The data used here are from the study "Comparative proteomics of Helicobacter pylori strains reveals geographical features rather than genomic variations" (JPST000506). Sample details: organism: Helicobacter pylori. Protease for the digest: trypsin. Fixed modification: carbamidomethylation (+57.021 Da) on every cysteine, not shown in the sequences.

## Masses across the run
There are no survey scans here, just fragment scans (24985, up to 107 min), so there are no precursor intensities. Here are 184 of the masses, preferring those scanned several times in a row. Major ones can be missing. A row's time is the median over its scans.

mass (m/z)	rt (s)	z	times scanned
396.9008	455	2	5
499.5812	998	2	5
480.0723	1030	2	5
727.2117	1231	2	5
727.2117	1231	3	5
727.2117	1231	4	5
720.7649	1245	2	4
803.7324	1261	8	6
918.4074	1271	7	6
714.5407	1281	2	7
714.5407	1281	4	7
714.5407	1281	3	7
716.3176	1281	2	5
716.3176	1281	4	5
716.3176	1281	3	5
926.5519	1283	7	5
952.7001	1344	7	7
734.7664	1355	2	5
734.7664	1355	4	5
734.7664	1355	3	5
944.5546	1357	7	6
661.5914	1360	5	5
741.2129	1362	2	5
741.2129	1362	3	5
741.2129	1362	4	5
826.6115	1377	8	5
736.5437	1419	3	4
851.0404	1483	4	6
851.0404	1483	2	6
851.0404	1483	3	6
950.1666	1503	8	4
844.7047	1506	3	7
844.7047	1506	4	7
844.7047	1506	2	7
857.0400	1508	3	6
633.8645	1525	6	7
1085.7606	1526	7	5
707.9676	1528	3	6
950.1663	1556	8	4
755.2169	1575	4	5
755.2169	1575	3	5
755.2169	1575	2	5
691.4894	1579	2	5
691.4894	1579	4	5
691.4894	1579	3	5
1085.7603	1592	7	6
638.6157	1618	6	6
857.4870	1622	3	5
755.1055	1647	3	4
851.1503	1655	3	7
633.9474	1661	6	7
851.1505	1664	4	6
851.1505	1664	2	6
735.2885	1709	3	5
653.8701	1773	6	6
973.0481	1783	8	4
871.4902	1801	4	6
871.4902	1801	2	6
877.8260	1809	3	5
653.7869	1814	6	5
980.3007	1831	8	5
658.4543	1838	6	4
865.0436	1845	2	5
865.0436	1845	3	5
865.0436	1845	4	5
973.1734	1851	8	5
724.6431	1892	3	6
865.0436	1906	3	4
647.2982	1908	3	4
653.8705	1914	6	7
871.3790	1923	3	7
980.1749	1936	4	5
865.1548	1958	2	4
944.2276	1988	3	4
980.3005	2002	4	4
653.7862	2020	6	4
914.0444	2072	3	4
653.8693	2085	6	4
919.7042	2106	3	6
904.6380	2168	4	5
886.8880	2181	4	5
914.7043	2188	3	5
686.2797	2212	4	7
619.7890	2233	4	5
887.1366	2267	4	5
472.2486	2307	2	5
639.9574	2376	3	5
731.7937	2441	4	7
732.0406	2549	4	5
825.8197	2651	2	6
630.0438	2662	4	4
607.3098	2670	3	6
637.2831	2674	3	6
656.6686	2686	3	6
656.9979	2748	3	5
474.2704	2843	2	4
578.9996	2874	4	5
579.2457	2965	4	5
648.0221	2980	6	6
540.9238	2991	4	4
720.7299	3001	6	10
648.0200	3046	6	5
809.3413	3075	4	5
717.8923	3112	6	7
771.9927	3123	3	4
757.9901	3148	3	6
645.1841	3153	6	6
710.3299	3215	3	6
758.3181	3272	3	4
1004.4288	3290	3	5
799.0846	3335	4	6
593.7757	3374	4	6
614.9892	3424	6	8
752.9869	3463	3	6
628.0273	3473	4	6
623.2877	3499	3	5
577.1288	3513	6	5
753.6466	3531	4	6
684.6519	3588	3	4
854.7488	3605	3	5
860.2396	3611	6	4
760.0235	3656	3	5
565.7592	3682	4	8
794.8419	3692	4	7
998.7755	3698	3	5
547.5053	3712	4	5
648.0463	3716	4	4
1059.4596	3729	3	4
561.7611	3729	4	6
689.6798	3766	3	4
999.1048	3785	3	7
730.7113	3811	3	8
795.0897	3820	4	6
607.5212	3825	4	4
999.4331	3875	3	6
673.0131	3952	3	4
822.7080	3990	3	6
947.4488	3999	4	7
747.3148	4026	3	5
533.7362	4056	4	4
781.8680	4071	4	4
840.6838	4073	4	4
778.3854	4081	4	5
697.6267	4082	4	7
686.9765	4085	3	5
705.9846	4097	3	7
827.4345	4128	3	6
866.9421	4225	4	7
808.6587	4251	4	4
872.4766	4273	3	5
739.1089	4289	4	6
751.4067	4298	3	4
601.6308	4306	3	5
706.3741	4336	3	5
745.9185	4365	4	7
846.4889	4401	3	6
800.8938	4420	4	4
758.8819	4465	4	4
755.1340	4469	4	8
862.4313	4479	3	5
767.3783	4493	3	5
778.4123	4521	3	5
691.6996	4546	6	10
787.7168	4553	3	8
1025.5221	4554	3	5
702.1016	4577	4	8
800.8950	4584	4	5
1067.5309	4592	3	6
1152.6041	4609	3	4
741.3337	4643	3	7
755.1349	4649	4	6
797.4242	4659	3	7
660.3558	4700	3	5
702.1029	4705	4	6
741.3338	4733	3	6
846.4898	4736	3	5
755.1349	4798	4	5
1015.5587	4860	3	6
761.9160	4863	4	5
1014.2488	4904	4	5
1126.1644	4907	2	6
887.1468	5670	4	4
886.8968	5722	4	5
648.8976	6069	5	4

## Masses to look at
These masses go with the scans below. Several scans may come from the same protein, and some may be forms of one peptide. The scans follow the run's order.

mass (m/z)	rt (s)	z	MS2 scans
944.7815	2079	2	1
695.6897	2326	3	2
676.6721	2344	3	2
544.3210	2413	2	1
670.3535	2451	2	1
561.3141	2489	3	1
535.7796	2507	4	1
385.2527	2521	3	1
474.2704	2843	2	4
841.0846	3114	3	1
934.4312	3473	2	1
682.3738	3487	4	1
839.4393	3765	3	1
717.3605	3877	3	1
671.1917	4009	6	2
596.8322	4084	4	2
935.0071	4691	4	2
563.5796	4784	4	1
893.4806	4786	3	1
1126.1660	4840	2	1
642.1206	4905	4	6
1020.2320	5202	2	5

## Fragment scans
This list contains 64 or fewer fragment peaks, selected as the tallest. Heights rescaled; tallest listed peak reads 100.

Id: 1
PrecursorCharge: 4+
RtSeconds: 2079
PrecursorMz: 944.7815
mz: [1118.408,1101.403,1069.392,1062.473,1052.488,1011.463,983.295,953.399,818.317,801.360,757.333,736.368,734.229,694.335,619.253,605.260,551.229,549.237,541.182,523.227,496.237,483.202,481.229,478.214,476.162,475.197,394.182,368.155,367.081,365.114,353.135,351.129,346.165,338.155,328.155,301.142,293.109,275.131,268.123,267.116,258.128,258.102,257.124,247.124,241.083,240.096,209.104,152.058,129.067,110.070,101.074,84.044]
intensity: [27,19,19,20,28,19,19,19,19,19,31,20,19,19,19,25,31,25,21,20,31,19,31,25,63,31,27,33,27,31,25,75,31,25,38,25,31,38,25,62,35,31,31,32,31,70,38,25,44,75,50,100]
Putative IDs: no reliable match

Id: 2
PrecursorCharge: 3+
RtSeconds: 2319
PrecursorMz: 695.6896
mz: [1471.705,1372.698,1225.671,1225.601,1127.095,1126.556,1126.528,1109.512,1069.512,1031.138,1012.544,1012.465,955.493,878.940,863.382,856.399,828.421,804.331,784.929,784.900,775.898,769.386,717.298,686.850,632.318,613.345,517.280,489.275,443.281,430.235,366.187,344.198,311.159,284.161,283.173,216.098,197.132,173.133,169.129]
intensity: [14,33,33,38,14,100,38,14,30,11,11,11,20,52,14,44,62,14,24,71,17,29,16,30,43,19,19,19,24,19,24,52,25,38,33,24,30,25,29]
Putative IDs:
- AGSITSPVFVGGGVSHGATNNR (almost certain, 99%)
Source protein: Large ribosomal subunit protein uL4 (rplD, P56032)
Annotation:
y6 632.32
y7 769.39
y8 856.40
y9 955.49
y10 1012.47
y11 1069.51
y12 1126.53
y13 1225.60
y14 1372.70
y14++ 686.85
y15 1471.71
y16++ 784.90
y17++ 828.42
y18++ 878.94
b3 216.10
b5 430.24
b6 517.28
y12-NH3 1109.51
y16-H2O++ 775.90
b4-H2O 311.16
a6 489.28
internal-PV 197.13
internal-SPV 284.16
internal-PVF 344.20

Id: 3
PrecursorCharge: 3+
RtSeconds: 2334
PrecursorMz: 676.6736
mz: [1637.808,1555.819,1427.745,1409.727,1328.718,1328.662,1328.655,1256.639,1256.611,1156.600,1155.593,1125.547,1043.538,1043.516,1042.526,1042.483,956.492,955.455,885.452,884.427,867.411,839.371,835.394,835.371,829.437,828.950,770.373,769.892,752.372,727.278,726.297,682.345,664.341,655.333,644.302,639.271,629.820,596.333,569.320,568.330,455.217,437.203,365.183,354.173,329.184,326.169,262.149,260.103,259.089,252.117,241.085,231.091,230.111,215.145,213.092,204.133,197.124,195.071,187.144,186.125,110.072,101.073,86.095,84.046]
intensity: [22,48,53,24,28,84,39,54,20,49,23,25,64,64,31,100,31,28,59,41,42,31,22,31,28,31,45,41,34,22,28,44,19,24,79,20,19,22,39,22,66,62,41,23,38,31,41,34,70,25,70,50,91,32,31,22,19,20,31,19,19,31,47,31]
Putative IDs:
- EEITQVATISANSDHNIGK at M+1 (about even, 60%)
- EEITQ(deam)VATISANSDHNIGK (less likely, 25%)
Source protein: Chaperonin GroEL (groEL, P42383)
Annotation for the first candidate:
y2 204.13
y5 568.33
y7 770.37
y8 884.43
y9 955.46
y10 1042.48
y11 1155.59
y12 1256.61
y13++ 664.34
b2 259.09
y2-H2O 186.13
y7-H2O 752.37
y8-NH3 867.41
y13-H2O++ 655.33
y14-NH3 1409.73
y16-H2O 1637.81
b2-H2O 241.09
b3-H2O 354.17
b4-H2O 455.22
b6-H2O 682.35
b11-H2O 1125.55
a2 231.09
internal-TQV 329.18
imm E-H2O 84.05
imm L/I 86.10
imm Q 101.07
imm H 110.07
y11 isotope 1156.60

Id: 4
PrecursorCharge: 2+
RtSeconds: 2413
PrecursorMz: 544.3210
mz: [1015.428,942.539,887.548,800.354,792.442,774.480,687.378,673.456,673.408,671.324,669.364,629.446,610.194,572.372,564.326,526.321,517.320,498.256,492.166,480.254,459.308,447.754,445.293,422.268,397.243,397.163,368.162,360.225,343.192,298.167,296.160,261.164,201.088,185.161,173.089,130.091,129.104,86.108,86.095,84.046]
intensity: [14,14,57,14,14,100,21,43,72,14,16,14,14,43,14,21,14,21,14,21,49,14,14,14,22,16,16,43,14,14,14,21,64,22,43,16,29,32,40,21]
Putative IDs:
- EALTTLVVNK (almost certain, 99%)
Source protein: Chaperonin GroEL (groEL, P42383)
Annotation:
y2 261.16
y3 360.23
y4 459.31
y5 572.37
y6 673.41
y7 774.48
y8 887.55
b2 201.09
y1-H2O 129.10
y1-NH3 130.09
y3-NH3 343.19
b3-H2O 296.16
b5-H2O 498.26
a2 173.09
imm E-H2O 84.05
imm L/I 86.10

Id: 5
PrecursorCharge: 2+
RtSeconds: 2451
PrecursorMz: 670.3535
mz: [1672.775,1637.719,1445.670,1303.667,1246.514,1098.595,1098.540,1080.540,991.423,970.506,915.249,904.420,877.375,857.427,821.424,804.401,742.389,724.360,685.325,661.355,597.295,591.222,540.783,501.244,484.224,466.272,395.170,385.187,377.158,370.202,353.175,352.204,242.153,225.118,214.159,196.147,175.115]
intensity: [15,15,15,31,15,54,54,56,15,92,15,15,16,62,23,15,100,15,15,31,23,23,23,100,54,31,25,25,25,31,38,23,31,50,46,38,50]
Putative IDs:
- QIQLDAGIPNDR (almost certain, 99%)
Source protein: Acetyl-CoA C-acetyltransferase (F7218_07425, A0A7K1P1U1)
Annotation:
y1 175.12
y4 501.24
y7 742.39
y8 857.43
y9 970.51
y10 1098.54
b2 242.15
b3 370.20
y4-NH3 484.22
y5-NH3 597.30
y7-H2O 724.36
y10-H2O 1080.54
y10-H2O++ 540.78
b2-NH3 225.12
b3-H2O 352.20
b3-NH3 353.18
b4-NH3 466.27
b8-H2O 821.42
a2 214.16
parent-H2O++ 661.36

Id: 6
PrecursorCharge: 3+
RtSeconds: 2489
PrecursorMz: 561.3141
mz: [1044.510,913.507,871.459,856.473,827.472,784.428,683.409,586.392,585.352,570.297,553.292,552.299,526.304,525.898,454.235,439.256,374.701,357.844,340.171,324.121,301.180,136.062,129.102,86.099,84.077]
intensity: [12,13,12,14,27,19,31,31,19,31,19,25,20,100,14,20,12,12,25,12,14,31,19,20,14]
Putative IDs:
- EGLRNITAGANPIEVK (highly likely, 90%)
Source protein: Chaperonin GroEL (groEL, P42383)
Annotation:
y5 585.35
y8 827.47
b5 570.30
b6 683.41
b7 784.43
y1-H2O 129.10
b5-H2O 552.30
b5-NH3 553.29
internal-PIEV 439.26
internal-NPIE 454.24
imm L/I 86.10

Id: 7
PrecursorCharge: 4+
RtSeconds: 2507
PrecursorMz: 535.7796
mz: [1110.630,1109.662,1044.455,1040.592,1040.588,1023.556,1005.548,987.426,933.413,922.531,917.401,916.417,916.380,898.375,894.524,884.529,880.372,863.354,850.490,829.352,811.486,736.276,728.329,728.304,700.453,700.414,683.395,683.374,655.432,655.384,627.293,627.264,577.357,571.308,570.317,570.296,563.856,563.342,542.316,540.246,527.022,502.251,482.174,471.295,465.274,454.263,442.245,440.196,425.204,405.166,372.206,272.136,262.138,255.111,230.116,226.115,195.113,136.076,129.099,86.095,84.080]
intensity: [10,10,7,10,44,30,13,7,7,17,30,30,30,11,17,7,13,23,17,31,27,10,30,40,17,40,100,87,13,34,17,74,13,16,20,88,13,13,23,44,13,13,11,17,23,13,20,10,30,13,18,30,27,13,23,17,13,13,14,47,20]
Putative IDs:
- DRVAQIKTQIASTTSDYDK (almost certain, 99%)
Source protein: Chaperonin GroEL (groEL, P42383)
Annotation:
y2 262.14
y3 425.20
y4 540.25
y5 627.26
y6 728.30
y7 829.35
y8 916.38
y9 987.43
b2 272.14
b4 442.25
b5 570.30
b6 683.37
b7 811.49
b9 1040.59
b10++ 577.36
y8-H2O 898.38
b2-NH3 255.11
b8-H2O 894.52
b9-NH3 1023.56
a6 655.38
internal-TQ 230.12
internal-TTSD 405.17
internal-QIKT 471.30
imm K-NH3 84.08
imm L/I 86.10
imm Y 136.08
b5 isotope 571.31

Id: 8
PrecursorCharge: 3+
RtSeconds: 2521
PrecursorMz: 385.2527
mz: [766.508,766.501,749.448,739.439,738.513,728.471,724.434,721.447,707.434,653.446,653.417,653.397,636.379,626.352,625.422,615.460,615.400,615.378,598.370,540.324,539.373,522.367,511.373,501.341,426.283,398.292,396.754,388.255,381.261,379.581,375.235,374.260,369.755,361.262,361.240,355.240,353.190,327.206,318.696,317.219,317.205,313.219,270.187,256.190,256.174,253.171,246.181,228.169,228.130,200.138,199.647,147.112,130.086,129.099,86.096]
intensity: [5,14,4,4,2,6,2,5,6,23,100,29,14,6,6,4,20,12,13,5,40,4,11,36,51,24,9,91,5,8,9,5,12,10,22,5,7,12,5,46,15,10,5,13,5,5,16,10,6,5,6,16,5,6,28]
Putative IDs:
- LRGVLNIAAVK (almost certain, 99%)
Source protein: Chaperonin GroEL (groEL, P42383)
Annotation:
y1 147.11
y2 246.18
y3 317.22
y4 388.26
y5 501.34
y6 615.38
y7 728.47
b2 270.19
b3 327.21
b4 426.28
b5 539.37
b6 653.42
b7 766.50
y1-H2O 129.10
y1-NH3 130.09
y2-H2O 228.17
y6-NH3 598.37
b2-NH3 253.17
b6-NH3 636.38
b6-NH3++ 318.70
b7-NH3 749.45
b7-NH3++ 375.24
a4 398.29
a5 511.37
a6 625.42
parent-NH3+++ 379.58
internal-IAAV 355.24
imm L/I 86.10

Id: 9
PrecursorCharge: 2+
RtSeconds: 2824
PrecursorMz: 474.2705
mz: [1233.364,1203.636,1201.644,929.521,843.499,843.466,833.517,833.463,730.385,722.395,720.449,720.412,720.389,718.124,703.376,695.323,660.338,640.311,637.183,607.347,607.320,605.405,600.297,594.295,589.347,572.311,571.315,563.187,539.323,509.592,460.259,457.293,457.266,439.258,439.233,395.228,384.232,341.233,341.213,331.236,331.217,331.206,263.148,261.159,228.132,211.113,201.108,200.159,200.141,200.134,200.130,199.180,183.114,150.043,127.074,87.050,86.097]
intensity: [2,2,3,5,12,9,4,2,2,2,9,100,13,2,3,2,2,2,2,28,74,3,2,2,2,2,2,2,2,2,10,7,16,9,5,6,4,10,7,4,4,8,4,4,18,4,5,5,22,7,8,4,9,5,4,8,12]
Putative IDs:
- NLLFEGVR (almost certain, 99%)
Source protein: Chaperonin GroEL (groEL, P42383)
Annotation:
y3 331.21
y4 460.26
y5 607.32
y6 720.41
y7 833.46
b2 228.13
b3 341.21
y6-NH3 703.38
b2-NH3 211.11
b5-NH3 600.30
a2 200.14
internal-LF 261.16
imm L/I 86.10

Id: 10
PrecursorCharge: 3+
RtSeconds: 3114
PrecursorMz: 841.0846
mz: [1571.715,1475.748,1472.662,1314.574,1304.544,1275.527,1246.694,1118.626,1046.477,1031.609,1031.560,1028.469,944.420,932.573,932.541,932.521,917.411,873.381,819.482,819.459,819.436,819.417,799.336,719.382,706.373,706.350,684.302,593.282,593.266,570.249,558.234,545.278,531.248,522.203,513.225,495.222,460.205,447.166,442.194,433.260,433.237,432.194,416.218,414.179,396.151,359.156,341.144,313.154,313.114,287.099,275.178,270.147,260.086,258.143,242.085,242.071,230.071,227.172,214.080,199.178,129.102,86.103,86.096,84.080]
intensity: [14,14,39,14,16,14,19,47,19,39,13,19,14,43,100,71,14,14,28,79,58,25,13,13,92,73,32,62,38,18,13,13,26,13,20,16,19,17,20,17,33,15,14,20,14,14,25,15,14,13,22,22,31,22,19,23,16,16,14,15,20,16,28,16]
Putative IDs:
- DGSVTAGNSSGINDGASIVILCSAKK (highly likely, 90%)
Source protein: a variant or close relative of Acetyl-CoA C-acetyltransferase (F7218_07425, A0A7K1P1U1)
Annotation:
y4 433.26
y5 593.28
y6 706.37
y7 819.48
y9 1031.61
y10 1118.63
y12 1246.69
y14 1475.75
y21++ 1031.56
b3 260.09
b4 359.16
b5 460.21
b6 531.25
b12 1046.48
b14 1275.53
y1-H2O 129.10
b3-H2O 242.07
b4-H2O 341.14
b5-H2O 442.19
b6-H2O 513.23
b7-H2O 570.25
b8-H2O 684.30
b12-H2O 1028.47
b15-H2O 1314.57
b17-H2O 1472.66
internal-SGI 258.14
internal-NDG 287.10
imm K-NH3 84.08
imm L/I 86.10

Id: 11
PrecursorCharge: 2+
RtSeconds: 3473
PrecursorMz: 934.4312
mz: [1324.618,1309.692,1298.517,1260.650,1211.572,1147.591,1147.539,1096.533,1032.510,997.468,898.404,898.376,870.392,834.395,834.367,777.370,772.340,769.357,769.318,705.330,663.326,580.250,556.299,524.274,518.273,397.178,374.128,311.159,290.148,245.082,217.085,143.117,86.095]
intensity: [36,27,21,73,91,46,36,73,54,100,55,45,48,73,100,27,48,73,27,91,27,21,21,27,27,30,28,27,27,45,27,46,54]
Putative IDs:
- GIEDELDVVEGM(ox)QFDR (highly likely, 90%)
Source protein: Chaperonin GroEL (groEL, P42383)
Annotation:
y2 290.15
y6 769.32
y7 898.38
y8 997.47
y9 1096.53
y10 1211.57
y11 1324.62
b7 772.34
y6-CH4SO 705.33
y9-CH4SO 1032.51
y10-CH4SO 1147.54
b4-H2O 397.18
a2 143.12
internal-EDE 374.13
imm L/I 86.10

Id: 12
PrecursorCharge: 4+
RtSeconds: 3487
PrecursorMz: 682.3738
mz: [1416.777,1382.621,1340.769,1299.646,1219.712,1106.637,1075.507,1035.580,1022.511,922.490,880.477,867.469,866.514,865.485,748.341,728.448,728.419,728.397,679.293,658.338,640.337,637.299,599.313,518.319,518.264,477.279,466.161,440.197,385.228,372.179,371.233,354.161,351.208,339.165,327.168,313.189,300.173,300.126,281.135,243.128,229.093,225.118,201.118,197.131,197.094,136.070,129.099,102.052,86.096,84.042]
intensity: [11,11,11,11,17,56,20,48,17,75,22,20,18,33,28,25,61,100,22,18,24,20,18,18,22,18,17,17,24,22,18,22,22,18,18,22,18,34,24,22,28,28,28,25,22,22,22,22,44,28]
Putative IDs:
- ELEINPSIVNVNGGAIAIGHPIGASGAR (highly likely, 90%)
Source protein: Acetyl-CoA C-acetyltransferase (F7218_07425, A0A7K1P1U1)
Annotation:
y6 518.26
y8 728.40
y9 865.49
y10 922.49
y11 1035.58
y12 1106.64
y13 1219.71
y27+++ 866.51
b2 243.13
b3 372.18
b5 599.31
b2-H2O 225.12
b3-H2O 354.16
a1 102.05
internal-NGG 229.09
internal-VNV 313.19
imm L/I 86.10

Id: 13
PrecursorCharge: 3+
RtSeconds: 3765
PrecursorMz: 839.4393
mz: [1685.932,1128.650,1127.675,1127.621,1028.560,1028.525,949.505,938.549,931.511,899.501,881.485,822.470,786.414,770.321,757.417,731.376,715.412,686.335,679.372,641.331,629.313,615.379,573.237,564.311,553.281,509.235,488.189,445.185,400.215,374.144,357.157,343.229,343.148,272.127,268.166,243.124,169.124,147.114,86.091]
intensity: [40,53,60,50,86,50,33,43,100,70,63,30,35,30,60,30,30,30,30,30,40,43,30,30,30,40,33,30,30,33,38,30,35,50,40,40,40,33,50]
Putative IDs:
- DGVSVAKEIELSCPVANMGAQLVK at M+1 (highly likely, 90%)
Source protein: Chaperonin GroEL (groEL, P42383)
Annotation:
y1 147.11
y6 615.38
y9 931.51
y11 1127.62
y11++ 564.31
b3 272.13
b8 786.41
b9 899.50
b10 1028.53
b9-H2O 881.49
b13-NH3++ 686.34
internal-PVA 268.17
internal-CPV 357.16

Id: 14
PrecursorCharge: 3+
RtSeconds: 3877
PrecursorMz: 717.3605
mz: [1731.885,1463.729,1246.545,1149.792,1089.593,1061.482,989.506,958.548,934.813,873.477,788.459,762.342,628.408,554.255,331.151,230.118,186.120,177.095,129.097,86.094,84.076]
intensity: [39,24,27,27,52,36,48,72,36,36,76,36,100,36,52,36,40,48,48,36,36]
Putative IDs:
- GFGLGGCSPDIMGICPSIAIK (about even, 60%)
Source protein: Acetyl-CoA C-acetyltransferase (F7218_07425, A0A7K1P1U1), if the peptide is right
Annotation:
y6 628.41
y9 958.55
y10 1089.59
b11 1061.48
internal-GIC 331.15

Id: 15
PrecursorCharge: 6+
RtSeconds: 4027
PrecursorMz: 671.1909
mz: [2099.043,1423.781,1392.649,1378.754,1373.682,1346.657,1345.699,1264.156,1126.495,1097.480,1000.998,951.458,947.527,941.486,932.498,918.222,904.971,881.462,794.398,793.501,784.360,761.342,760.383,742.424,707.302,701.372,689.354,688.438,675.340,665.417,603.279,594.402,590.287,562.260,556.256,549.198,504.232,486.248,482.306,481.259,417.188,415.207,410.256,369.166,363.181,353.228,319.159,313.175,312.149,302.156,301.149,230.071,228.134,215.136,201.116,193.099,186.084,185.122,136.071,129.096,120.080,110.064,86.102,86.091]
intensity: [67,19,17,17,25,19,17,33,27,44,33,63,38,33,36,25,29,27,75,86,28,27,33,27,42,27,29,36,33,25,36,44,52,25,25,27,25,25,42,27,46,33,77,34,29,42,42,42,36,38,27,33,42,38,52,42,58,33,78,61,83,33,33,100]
Putative IDs:
- AIKAPLAQIAINAGYDGGVVVNEVEKHEGHFGFNASNGK (about even, 55%)
Annotation:
y6 590.29
y8 794.40
y9 941.49
y18++ 1001.00
y24++ 1264.16
b2 185.12
b6 594.40
b7 665.42
b8 793.50
y3-NH3 301.15
imm F 120.08

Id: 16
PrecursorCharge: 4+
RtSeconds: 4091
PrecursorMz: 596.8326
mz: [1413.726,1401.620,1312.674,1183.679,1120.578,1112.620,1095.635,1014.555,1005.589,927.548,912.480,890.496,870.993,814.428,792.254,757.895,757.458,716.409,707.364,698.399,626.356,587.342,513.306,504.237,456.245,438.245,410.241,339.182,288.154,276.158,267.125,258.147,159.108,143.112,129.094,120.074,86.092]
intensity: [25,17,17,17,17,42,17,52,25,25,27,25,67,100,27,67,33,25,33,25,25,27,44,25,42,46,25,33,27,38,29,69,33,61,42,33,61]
Putative IDs:
- AVSVSSLLLTTEATVHEIKEEK (almost certain, 99%)
Source protein: Chaperonin GroEL (groEL, P42383)
Annotation:
y2 276.16
y7 912.48
y9 1112.62
y10 1183.68
y11 1312.67
y11+++ 438.25
y12 1413.73
y12++ 707.36
y13++ 757.90
y14++ 814.43
y15++ 870.99
y16++ 927.55
y18++ 1014.56
b3 258.15
b8 757.46
y18-H2O++ 1005.59
b7-H2O 626.36
internal-SSL 288.15

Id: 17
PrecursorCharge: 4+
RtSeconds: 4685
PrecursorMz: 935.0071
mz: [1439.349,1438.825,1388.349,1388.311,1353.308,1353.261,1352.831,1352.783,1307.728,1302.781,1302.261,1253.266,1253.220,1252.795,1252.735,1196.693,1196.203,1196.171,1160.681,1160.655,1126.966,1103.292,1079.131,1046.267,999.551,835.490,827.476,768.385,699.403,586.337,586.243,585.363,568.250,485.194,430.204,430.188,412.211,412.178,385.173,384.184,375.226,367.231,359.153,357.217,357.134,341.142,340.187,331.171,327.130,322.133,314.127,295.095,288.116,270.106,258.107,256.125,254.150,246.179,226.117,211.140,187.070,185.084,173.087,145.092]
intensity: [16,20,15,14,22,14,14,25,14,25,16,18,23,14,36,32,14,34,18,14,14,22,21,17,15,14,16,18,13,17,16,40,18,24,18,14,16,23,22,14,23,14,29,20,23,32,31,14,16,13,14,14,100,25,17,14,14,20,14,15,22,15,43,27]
Putative IDs:
- TADAAGDGTTTATVLAYSIFKEGLRNITAGANPIEVK (almost certain, 99%)
Source protein: Chaperonin GroEL (groEL, P42383)
Annotation:
y2 246.18
y3 375.23
y5 585.36
y6 699.40
y8 827.48
y10 999.55
y20++ 1079.13
y21++ 1160.66
y22++ 1196.17
y23++ 1252.74
y23+++ 835.49
y24++ 1302.26
y25++ 1352.78
y26++ 1388.31
y27++ 1438.83
y32+++ 1103.29
y33+++ 1126.97
b2 173.09
b3 288.12
b4 359.15
b5 430.19
y3-H2O 357.22
b3-H2O 270.11
b4-H2O 341.14
b5-H2O 412.18
a2 145.09
a4 331.17
internal-PIE 340.19
y23++ isotope 1253.22
y24++ isotope 1302.78
y27++ isotope 1439.35

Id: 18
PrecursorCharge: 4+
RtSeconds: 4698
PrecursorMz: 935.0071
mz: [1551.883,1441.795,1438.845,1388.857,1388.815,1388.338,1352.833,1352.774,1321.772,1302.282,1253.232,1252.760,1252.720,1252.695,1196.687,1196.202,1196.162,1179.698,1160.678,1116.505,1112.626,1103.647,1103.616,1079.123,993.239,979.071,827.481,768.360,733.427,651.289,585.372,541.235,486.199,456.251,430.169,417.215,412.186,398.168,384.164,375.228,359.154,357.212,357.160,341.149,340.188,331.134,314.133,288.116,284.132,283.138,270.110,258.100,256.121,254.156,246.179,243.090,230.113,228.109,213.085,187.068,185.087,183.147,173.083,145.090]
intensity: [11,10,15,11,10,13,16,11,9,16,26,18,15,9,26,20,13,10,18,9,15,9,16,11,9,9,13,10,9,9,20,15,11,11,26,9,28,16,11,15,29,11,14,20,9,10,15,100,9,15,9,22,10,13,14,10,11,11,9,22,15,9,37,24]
Same precursor as scan 17 and at about the same time. Shared peaks include that scan's y8, y20++, y21++, y22++, y24++, y25++, y26++ and y27++.
Putative IDs:
- TADAAGDGTTTATVLAYSIFKEGLRNITAGANPIEVK (highly likely, 90%)
Source protein: Chaperonin GroEL (groEL, P42383)
Annotation:
y2 246.18
y3 375.23
y5 585.37
y8 827.48
y11 1112.63
y18++ 979.07
y20++ 1079.12
y21++ 1160.68
y22++ 1196.16
y23++ 1252.70
y24++ 1302.28
y25++ 1352.77
y26++ 1388.34
y27++ 1438.85
y28+++ 993.24
b3 288.12
b4 359.15
y3-H2O 357.21
b3-H2O 270.11
b4-H2O 341.15
b5-H2O 412.19
b13-H2O 1116.51
internal-TAG 230.11
internal-GDGT 331.13
internal-PIE 340.19
y26++ isotope 1388.86

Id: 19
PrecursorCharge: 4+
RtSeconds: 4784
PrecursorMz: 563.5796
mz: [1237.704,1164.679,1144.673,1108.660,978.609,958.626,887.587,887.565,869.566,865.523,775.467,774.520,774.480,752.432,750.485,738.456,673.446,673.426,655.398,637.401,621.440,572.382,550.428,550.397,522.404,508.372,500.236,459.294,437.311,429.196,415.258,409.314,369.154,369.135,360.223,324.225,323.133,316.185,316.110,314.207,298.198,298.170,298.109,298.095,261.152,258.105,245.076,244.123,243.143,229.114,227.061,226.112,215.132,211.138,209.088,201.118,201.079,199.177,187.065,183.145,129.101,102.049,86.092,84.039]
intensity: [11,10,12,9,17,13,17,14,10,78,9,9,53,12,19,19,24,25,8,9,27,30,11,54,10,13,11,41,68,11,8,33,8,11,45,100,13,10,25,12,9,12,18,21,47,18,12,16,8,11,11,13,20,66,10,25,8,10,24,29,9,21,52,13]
Against scan 4, this peptide measures about 1163.66 Da heavier. The peaks in common include scan 4's y3, y5, y7 and y8.
Putative IDs:
- PLLIIAEDIEGEALTTLVVNK (almost certain, 99%)
Source protein: Chaperonin GroEL (groEL, P42383)
Annotation:
y2 261.15
y3 360.22
y4 459.29
y5 572.38
y6 673.43
y7 774.48
y8 887.57
y9 958.63
y11 1144.67
b2 211.14
b3 324.23
b4 437.31
b5 550.40
b6 621.44
b7 750.49
b8 865.52
b9 978.61
b11 1164.68
y1-H2O 129.10
y2-H2O 243.14
y2-NH3 244.12
y6-H2O 655.40
y8-H2O 869.57
a2 183.15
a5 522.40
internal-ED 245.08
internal-TLV 314.21
internal-LTT 316.19
internal-TTLV 415.26
internal-IAED 429.20

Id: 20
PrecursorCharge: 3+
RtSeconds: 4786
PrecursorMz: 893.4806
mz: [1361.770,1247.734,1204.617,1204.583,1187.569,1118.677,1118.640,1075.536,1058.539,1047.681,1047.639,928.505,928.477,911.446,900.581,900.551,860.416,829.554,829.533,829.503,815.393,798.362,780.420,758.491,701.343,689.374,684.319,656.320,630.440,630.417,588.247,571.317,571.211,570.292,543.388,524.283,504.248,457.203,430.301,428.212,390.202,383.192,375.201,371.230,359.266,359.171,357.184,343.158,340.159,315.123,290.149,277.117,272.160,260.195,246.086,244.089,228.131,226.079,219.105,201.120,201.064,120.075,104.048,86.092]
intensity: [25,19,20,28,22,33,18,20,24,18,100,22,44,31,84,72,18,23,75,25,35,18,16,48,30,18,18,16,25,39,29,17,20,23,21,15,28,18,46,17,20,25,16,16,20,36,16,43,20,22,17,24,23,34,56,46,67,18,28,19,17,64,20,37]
Putative IDs:
- MNLNDINLFELNEAFAAQSLAVLK (about even, 40%)
- MNLNDINLFELNEAFAAQSIAVLK (about even, 40%)
- MNINDINLFELNEAFAAQSIAVLK (less likely, 20%)
Source protein: Acetyl-CoA C-acetyltransferase (F7218_07425, A0A7K1P1U1)
Annotation for the first candidate:
y2 260.20
y3 359.27
y4 430.30
y5 543.39
y6 630.42
y7 758.49
y8 829.50
y9 900.55
y10 1047.64
y11 1118.64
y12 1247.73
y13 1361.77
b2 246.09
b3 359.17
b5 588.25
b6 701.34
b7 815.39
b8 928.48
b9 1075.54
b10 1204.58
y7-NH3++ 371.23
b5-NH3 571.21
b6-NH3 684.32
b7-NH3 798.36
b8-NH3 911.45
b9-NH3 1058.54
b10-NH3 1187.57
internal-NE-H2O 226.08
internal-NL 228.13
internal-NE 244.09
internal-SLA 272.16
internal-FE 277.12
internal-AFA 290.15
internal-LND 343.16
internal-ELN 357.18
internal-NLF 375.20
internal-LFE 390.20
internal-LNEA 428.21
internal-NLND 457.20
internal-NLFE 504.25

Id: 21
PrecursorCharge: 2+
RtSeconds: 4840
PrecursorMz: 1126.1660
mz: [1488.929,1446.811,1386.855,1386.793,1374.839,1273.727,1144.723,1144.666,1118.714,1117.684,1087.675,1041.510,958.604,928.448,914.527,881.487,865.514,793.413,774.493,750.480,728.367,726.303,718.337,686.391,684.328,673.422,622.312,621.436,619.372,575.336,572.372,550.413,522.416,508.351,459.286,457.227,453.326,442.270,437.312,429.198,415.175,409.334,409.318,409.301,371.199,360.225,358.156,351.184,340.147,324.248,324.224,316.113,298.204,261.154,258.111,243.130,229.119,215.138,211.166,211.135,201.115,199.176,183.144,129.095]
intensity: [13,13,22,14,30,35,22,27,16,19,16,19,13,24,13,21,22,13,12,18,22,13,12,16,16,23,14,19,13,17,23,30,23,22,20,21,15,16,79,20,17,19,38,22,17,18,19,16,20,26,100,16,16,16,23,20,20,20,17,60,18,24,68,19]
Same neutral mass as scan 19, in a different charge state. Shared peaks include that scan's y2, y3, y4, y5, y6, y7, y9 and y11.
Putative IDs:
- PLLIIAEDIEGEALTTLVVNK (almost certain, 99%)
Source protein: Chaperonin GroEL (groEL, P42383)
Annotation:
y2 261.15
y3 360.23
y4 459.29
y5 572.37
y6 673.42
y7 774.49
y9 958.60
y10 1087.68
y11 1144.67
y12 1273.73
y13 1386.79
b3 324.22
b4 437.31
b5 550.41
b6 621.44
b7 750.48
b8 865.51
y4-NH3 442.27
a2 183.14
a4 409.32
internal-GEA 258.11
internal-AED 316.11
internal-GEAL 371.20
internal-IAED 429.20

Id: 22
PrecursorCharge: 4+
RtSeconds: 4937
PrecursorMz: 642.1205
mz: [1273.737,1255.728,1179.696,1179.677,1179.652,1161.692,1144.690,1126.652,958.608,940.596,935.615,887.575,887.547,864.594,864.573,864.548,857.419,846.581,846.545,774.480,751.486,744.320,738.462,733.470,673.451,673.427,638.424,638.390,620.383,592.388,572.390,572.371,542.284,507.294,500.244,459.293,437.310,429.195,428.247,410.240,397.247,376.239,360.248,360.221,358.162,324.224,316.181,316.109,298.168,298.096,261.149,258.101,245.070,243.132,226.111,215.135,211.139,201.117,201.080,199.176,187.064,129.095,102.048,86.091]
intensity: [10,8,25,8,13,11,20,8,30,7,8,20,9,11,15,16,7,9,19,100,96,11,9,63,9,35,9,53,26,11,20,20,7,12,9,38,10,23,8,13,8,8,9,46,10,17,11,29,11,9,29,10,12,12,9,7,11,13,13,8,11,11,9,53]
Against scan 21, this peptide measures about 314.14 Da heavier. The peaks in common include scan 21's y3, y4, y5, y6, y7, y9, y11 and y12. Moved by the same mass: that scan's b5 to 864.55 (b8 here), b8 to 1179.65 (b11 here).
Putative IDs:
- EGKPLLIIAEDIEGEALTTLVVNK (almost certain, 99%)
Source protein: Chaperonin GroEL (groEL, P42383)
Annotation:
y2 261.15
y3 360.22
y4 459.29
y5 572.37
y6 673.43
y7 774.48
y8 887.55
y9 958.61
y11 1144.69
y12 1273.74
b6 638.39
b7 751.49
b7++ 376.24
b8 864.55
b9 935.62
b11 1179.65
y9-H2O 940.60
y11-H2O 1126.65
y12-H2O 1255.73
b5-H2O 507.29
b6-H2O 620.38
b7-H2O 733.47
b8-H2O 846.55
b11-H2O 1161.69
internal-LT 215.14
internal-IE 243.13
internal-AED 316.11
internal-PLL 324.22
internal-EDI 358.16
internal-IAED 429.20
internal-PLLI 437.31

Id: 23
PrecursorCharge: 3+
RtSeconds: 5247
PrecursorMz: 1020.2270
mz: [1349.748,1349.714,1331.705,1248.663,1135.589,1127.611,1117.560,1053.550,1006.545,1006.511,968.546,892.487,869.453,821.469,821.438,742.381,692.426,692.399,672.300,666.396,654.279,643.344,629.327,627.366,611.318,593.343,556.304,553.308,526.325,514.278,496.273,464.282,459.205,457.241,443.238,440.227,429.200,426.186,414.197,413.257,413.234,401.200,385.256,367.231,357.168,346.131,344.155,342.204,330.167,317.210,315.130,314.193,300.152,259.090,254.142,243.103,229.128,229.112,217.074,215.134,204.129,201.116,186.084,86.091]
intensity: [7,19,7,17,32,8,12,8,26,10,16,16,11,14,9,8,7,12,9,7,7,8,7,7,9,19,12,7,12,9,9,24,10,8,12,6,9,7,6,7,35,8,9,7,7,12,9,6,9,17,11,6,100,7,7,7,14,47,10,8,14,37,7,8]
Putative IDs:
- DIAILTGGQVISEELGLTLENAEVEFLGK (almost certain, 99%)
Source protein: a variant or close relative of Chaperonin GroEL (groEL, P42383)
Annotation:
y2 204.13
y3 317.21
y4 464.28
y5 593.34
y6 692.40
y7 821.44
y8 892.49
y9 1006.51
y10 1135.59
y11 1248.66
y12 1349.71
b2 229.11
b3 300.15
b4 413.23
b5 526.33
b6 627.37
b9 869.45
b10 968.55
y10-H2O 1117.56
y12-H2O 1331.71
b7-H2O 666.40
a2 201.12
internal-GQ 186.08
internal-LT 215.13
internal-GGQ 243.10
internal-EE 259.09
internal-ENA 315.13
internal-ISE 330.17
internal-TGGQ 344.16
internal-NAEV 414.20
internal-EELG 429.20
internal-ISEE 459.21

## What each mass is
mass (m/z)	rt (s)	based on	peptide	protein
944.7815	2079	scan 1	unknown	-
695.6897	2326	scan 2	AGSITSPVFVGGGVSHGATNNR	rplD
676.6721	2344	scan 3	EEITQVATISANSDHNIGK at M+1 (uncertain)	groEL
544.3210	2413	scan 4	EALTTLVVNK	groEL
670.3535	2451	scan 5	QIQLDAGIPNDR	Acetyl-CoA C-acetyltransferase (A0A7K1P1U1)
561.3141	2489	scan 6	EGLRNITAGANPIEVK	groEL
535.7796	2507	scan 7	DRVAQIKTQIASTTSDYDK	groEL
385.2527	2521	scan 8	LRGVLNIAAVK	groEL
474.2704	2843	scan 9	NLLFEGVR	groEL
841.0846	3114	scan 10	DGSVTAGNSSGINDGASIVILCSAKK	a variant or close relative of Acetyl-CoA C-acetyltransferase (A0A7K1P1U1)
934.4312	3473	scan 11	GIEDELDVVEGM(ox)QFDR	groEL
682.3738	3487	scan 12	ELEINPSIVNVNGGAIAIGHPIGASGAR	Acetyl-CoA C-acetyltransferase (A0A7K1P1U1)
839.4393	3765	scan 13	DGVSVAKEIELSCPVANMGAQLVK at M+1	groEL
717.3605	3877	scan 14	GFGLGGCSPDIMGICPSIAIK (uncertain)	Acetyl-CoA C-acetyltransferase (A0A7K1P1U1), if the peptide is right
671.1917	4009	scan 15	AIKAPLAQIAINAGYDGGVVVNEVEKHEGHFGFNASNGK (uncertain)	-
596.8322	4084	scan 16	AVSVSSLLLTTEATVHEIKEEK	groEL
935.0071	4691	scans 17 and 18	TADAAGDGTTTATVLAYSIFKEGLRNITAGANPIEVK	groEL
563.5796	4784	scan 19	PLLIIAEDIEGEALTTLVVNK	groEL
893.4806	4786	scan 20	MNLNDINLFELNEAFAAQSLAVLK (I or L uncertain)	Acetyl-CoA C-acetyltransferase (A0A7K1P1U1)
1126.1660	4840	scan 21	PLLIIAEDIEGEALTTLVVNK	groEL
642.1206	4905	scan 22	EGKPLLIIAEDIEGEALTTLVVNK	groEL
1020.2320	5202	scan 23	DIAILTGGQVISEELGLTLENAEVEFLGK	a variant or close relative of groEL

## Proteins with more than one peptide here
- Scans 3, 4, 6, 7, 8, 9, 11, 13, 16, 17, 18, 19, 21, 22 and 23: 13 peptides of Chaperonin GroEL (groEL, P42383) or of its close relatives.
- Scans 5, 10, 12 and 20: 4 peptides of Acetyl-CoA C-acetyltransferase (F7218_07425, A0A7K1P1U1) or of its close relatives. Scan 14 may belong here too.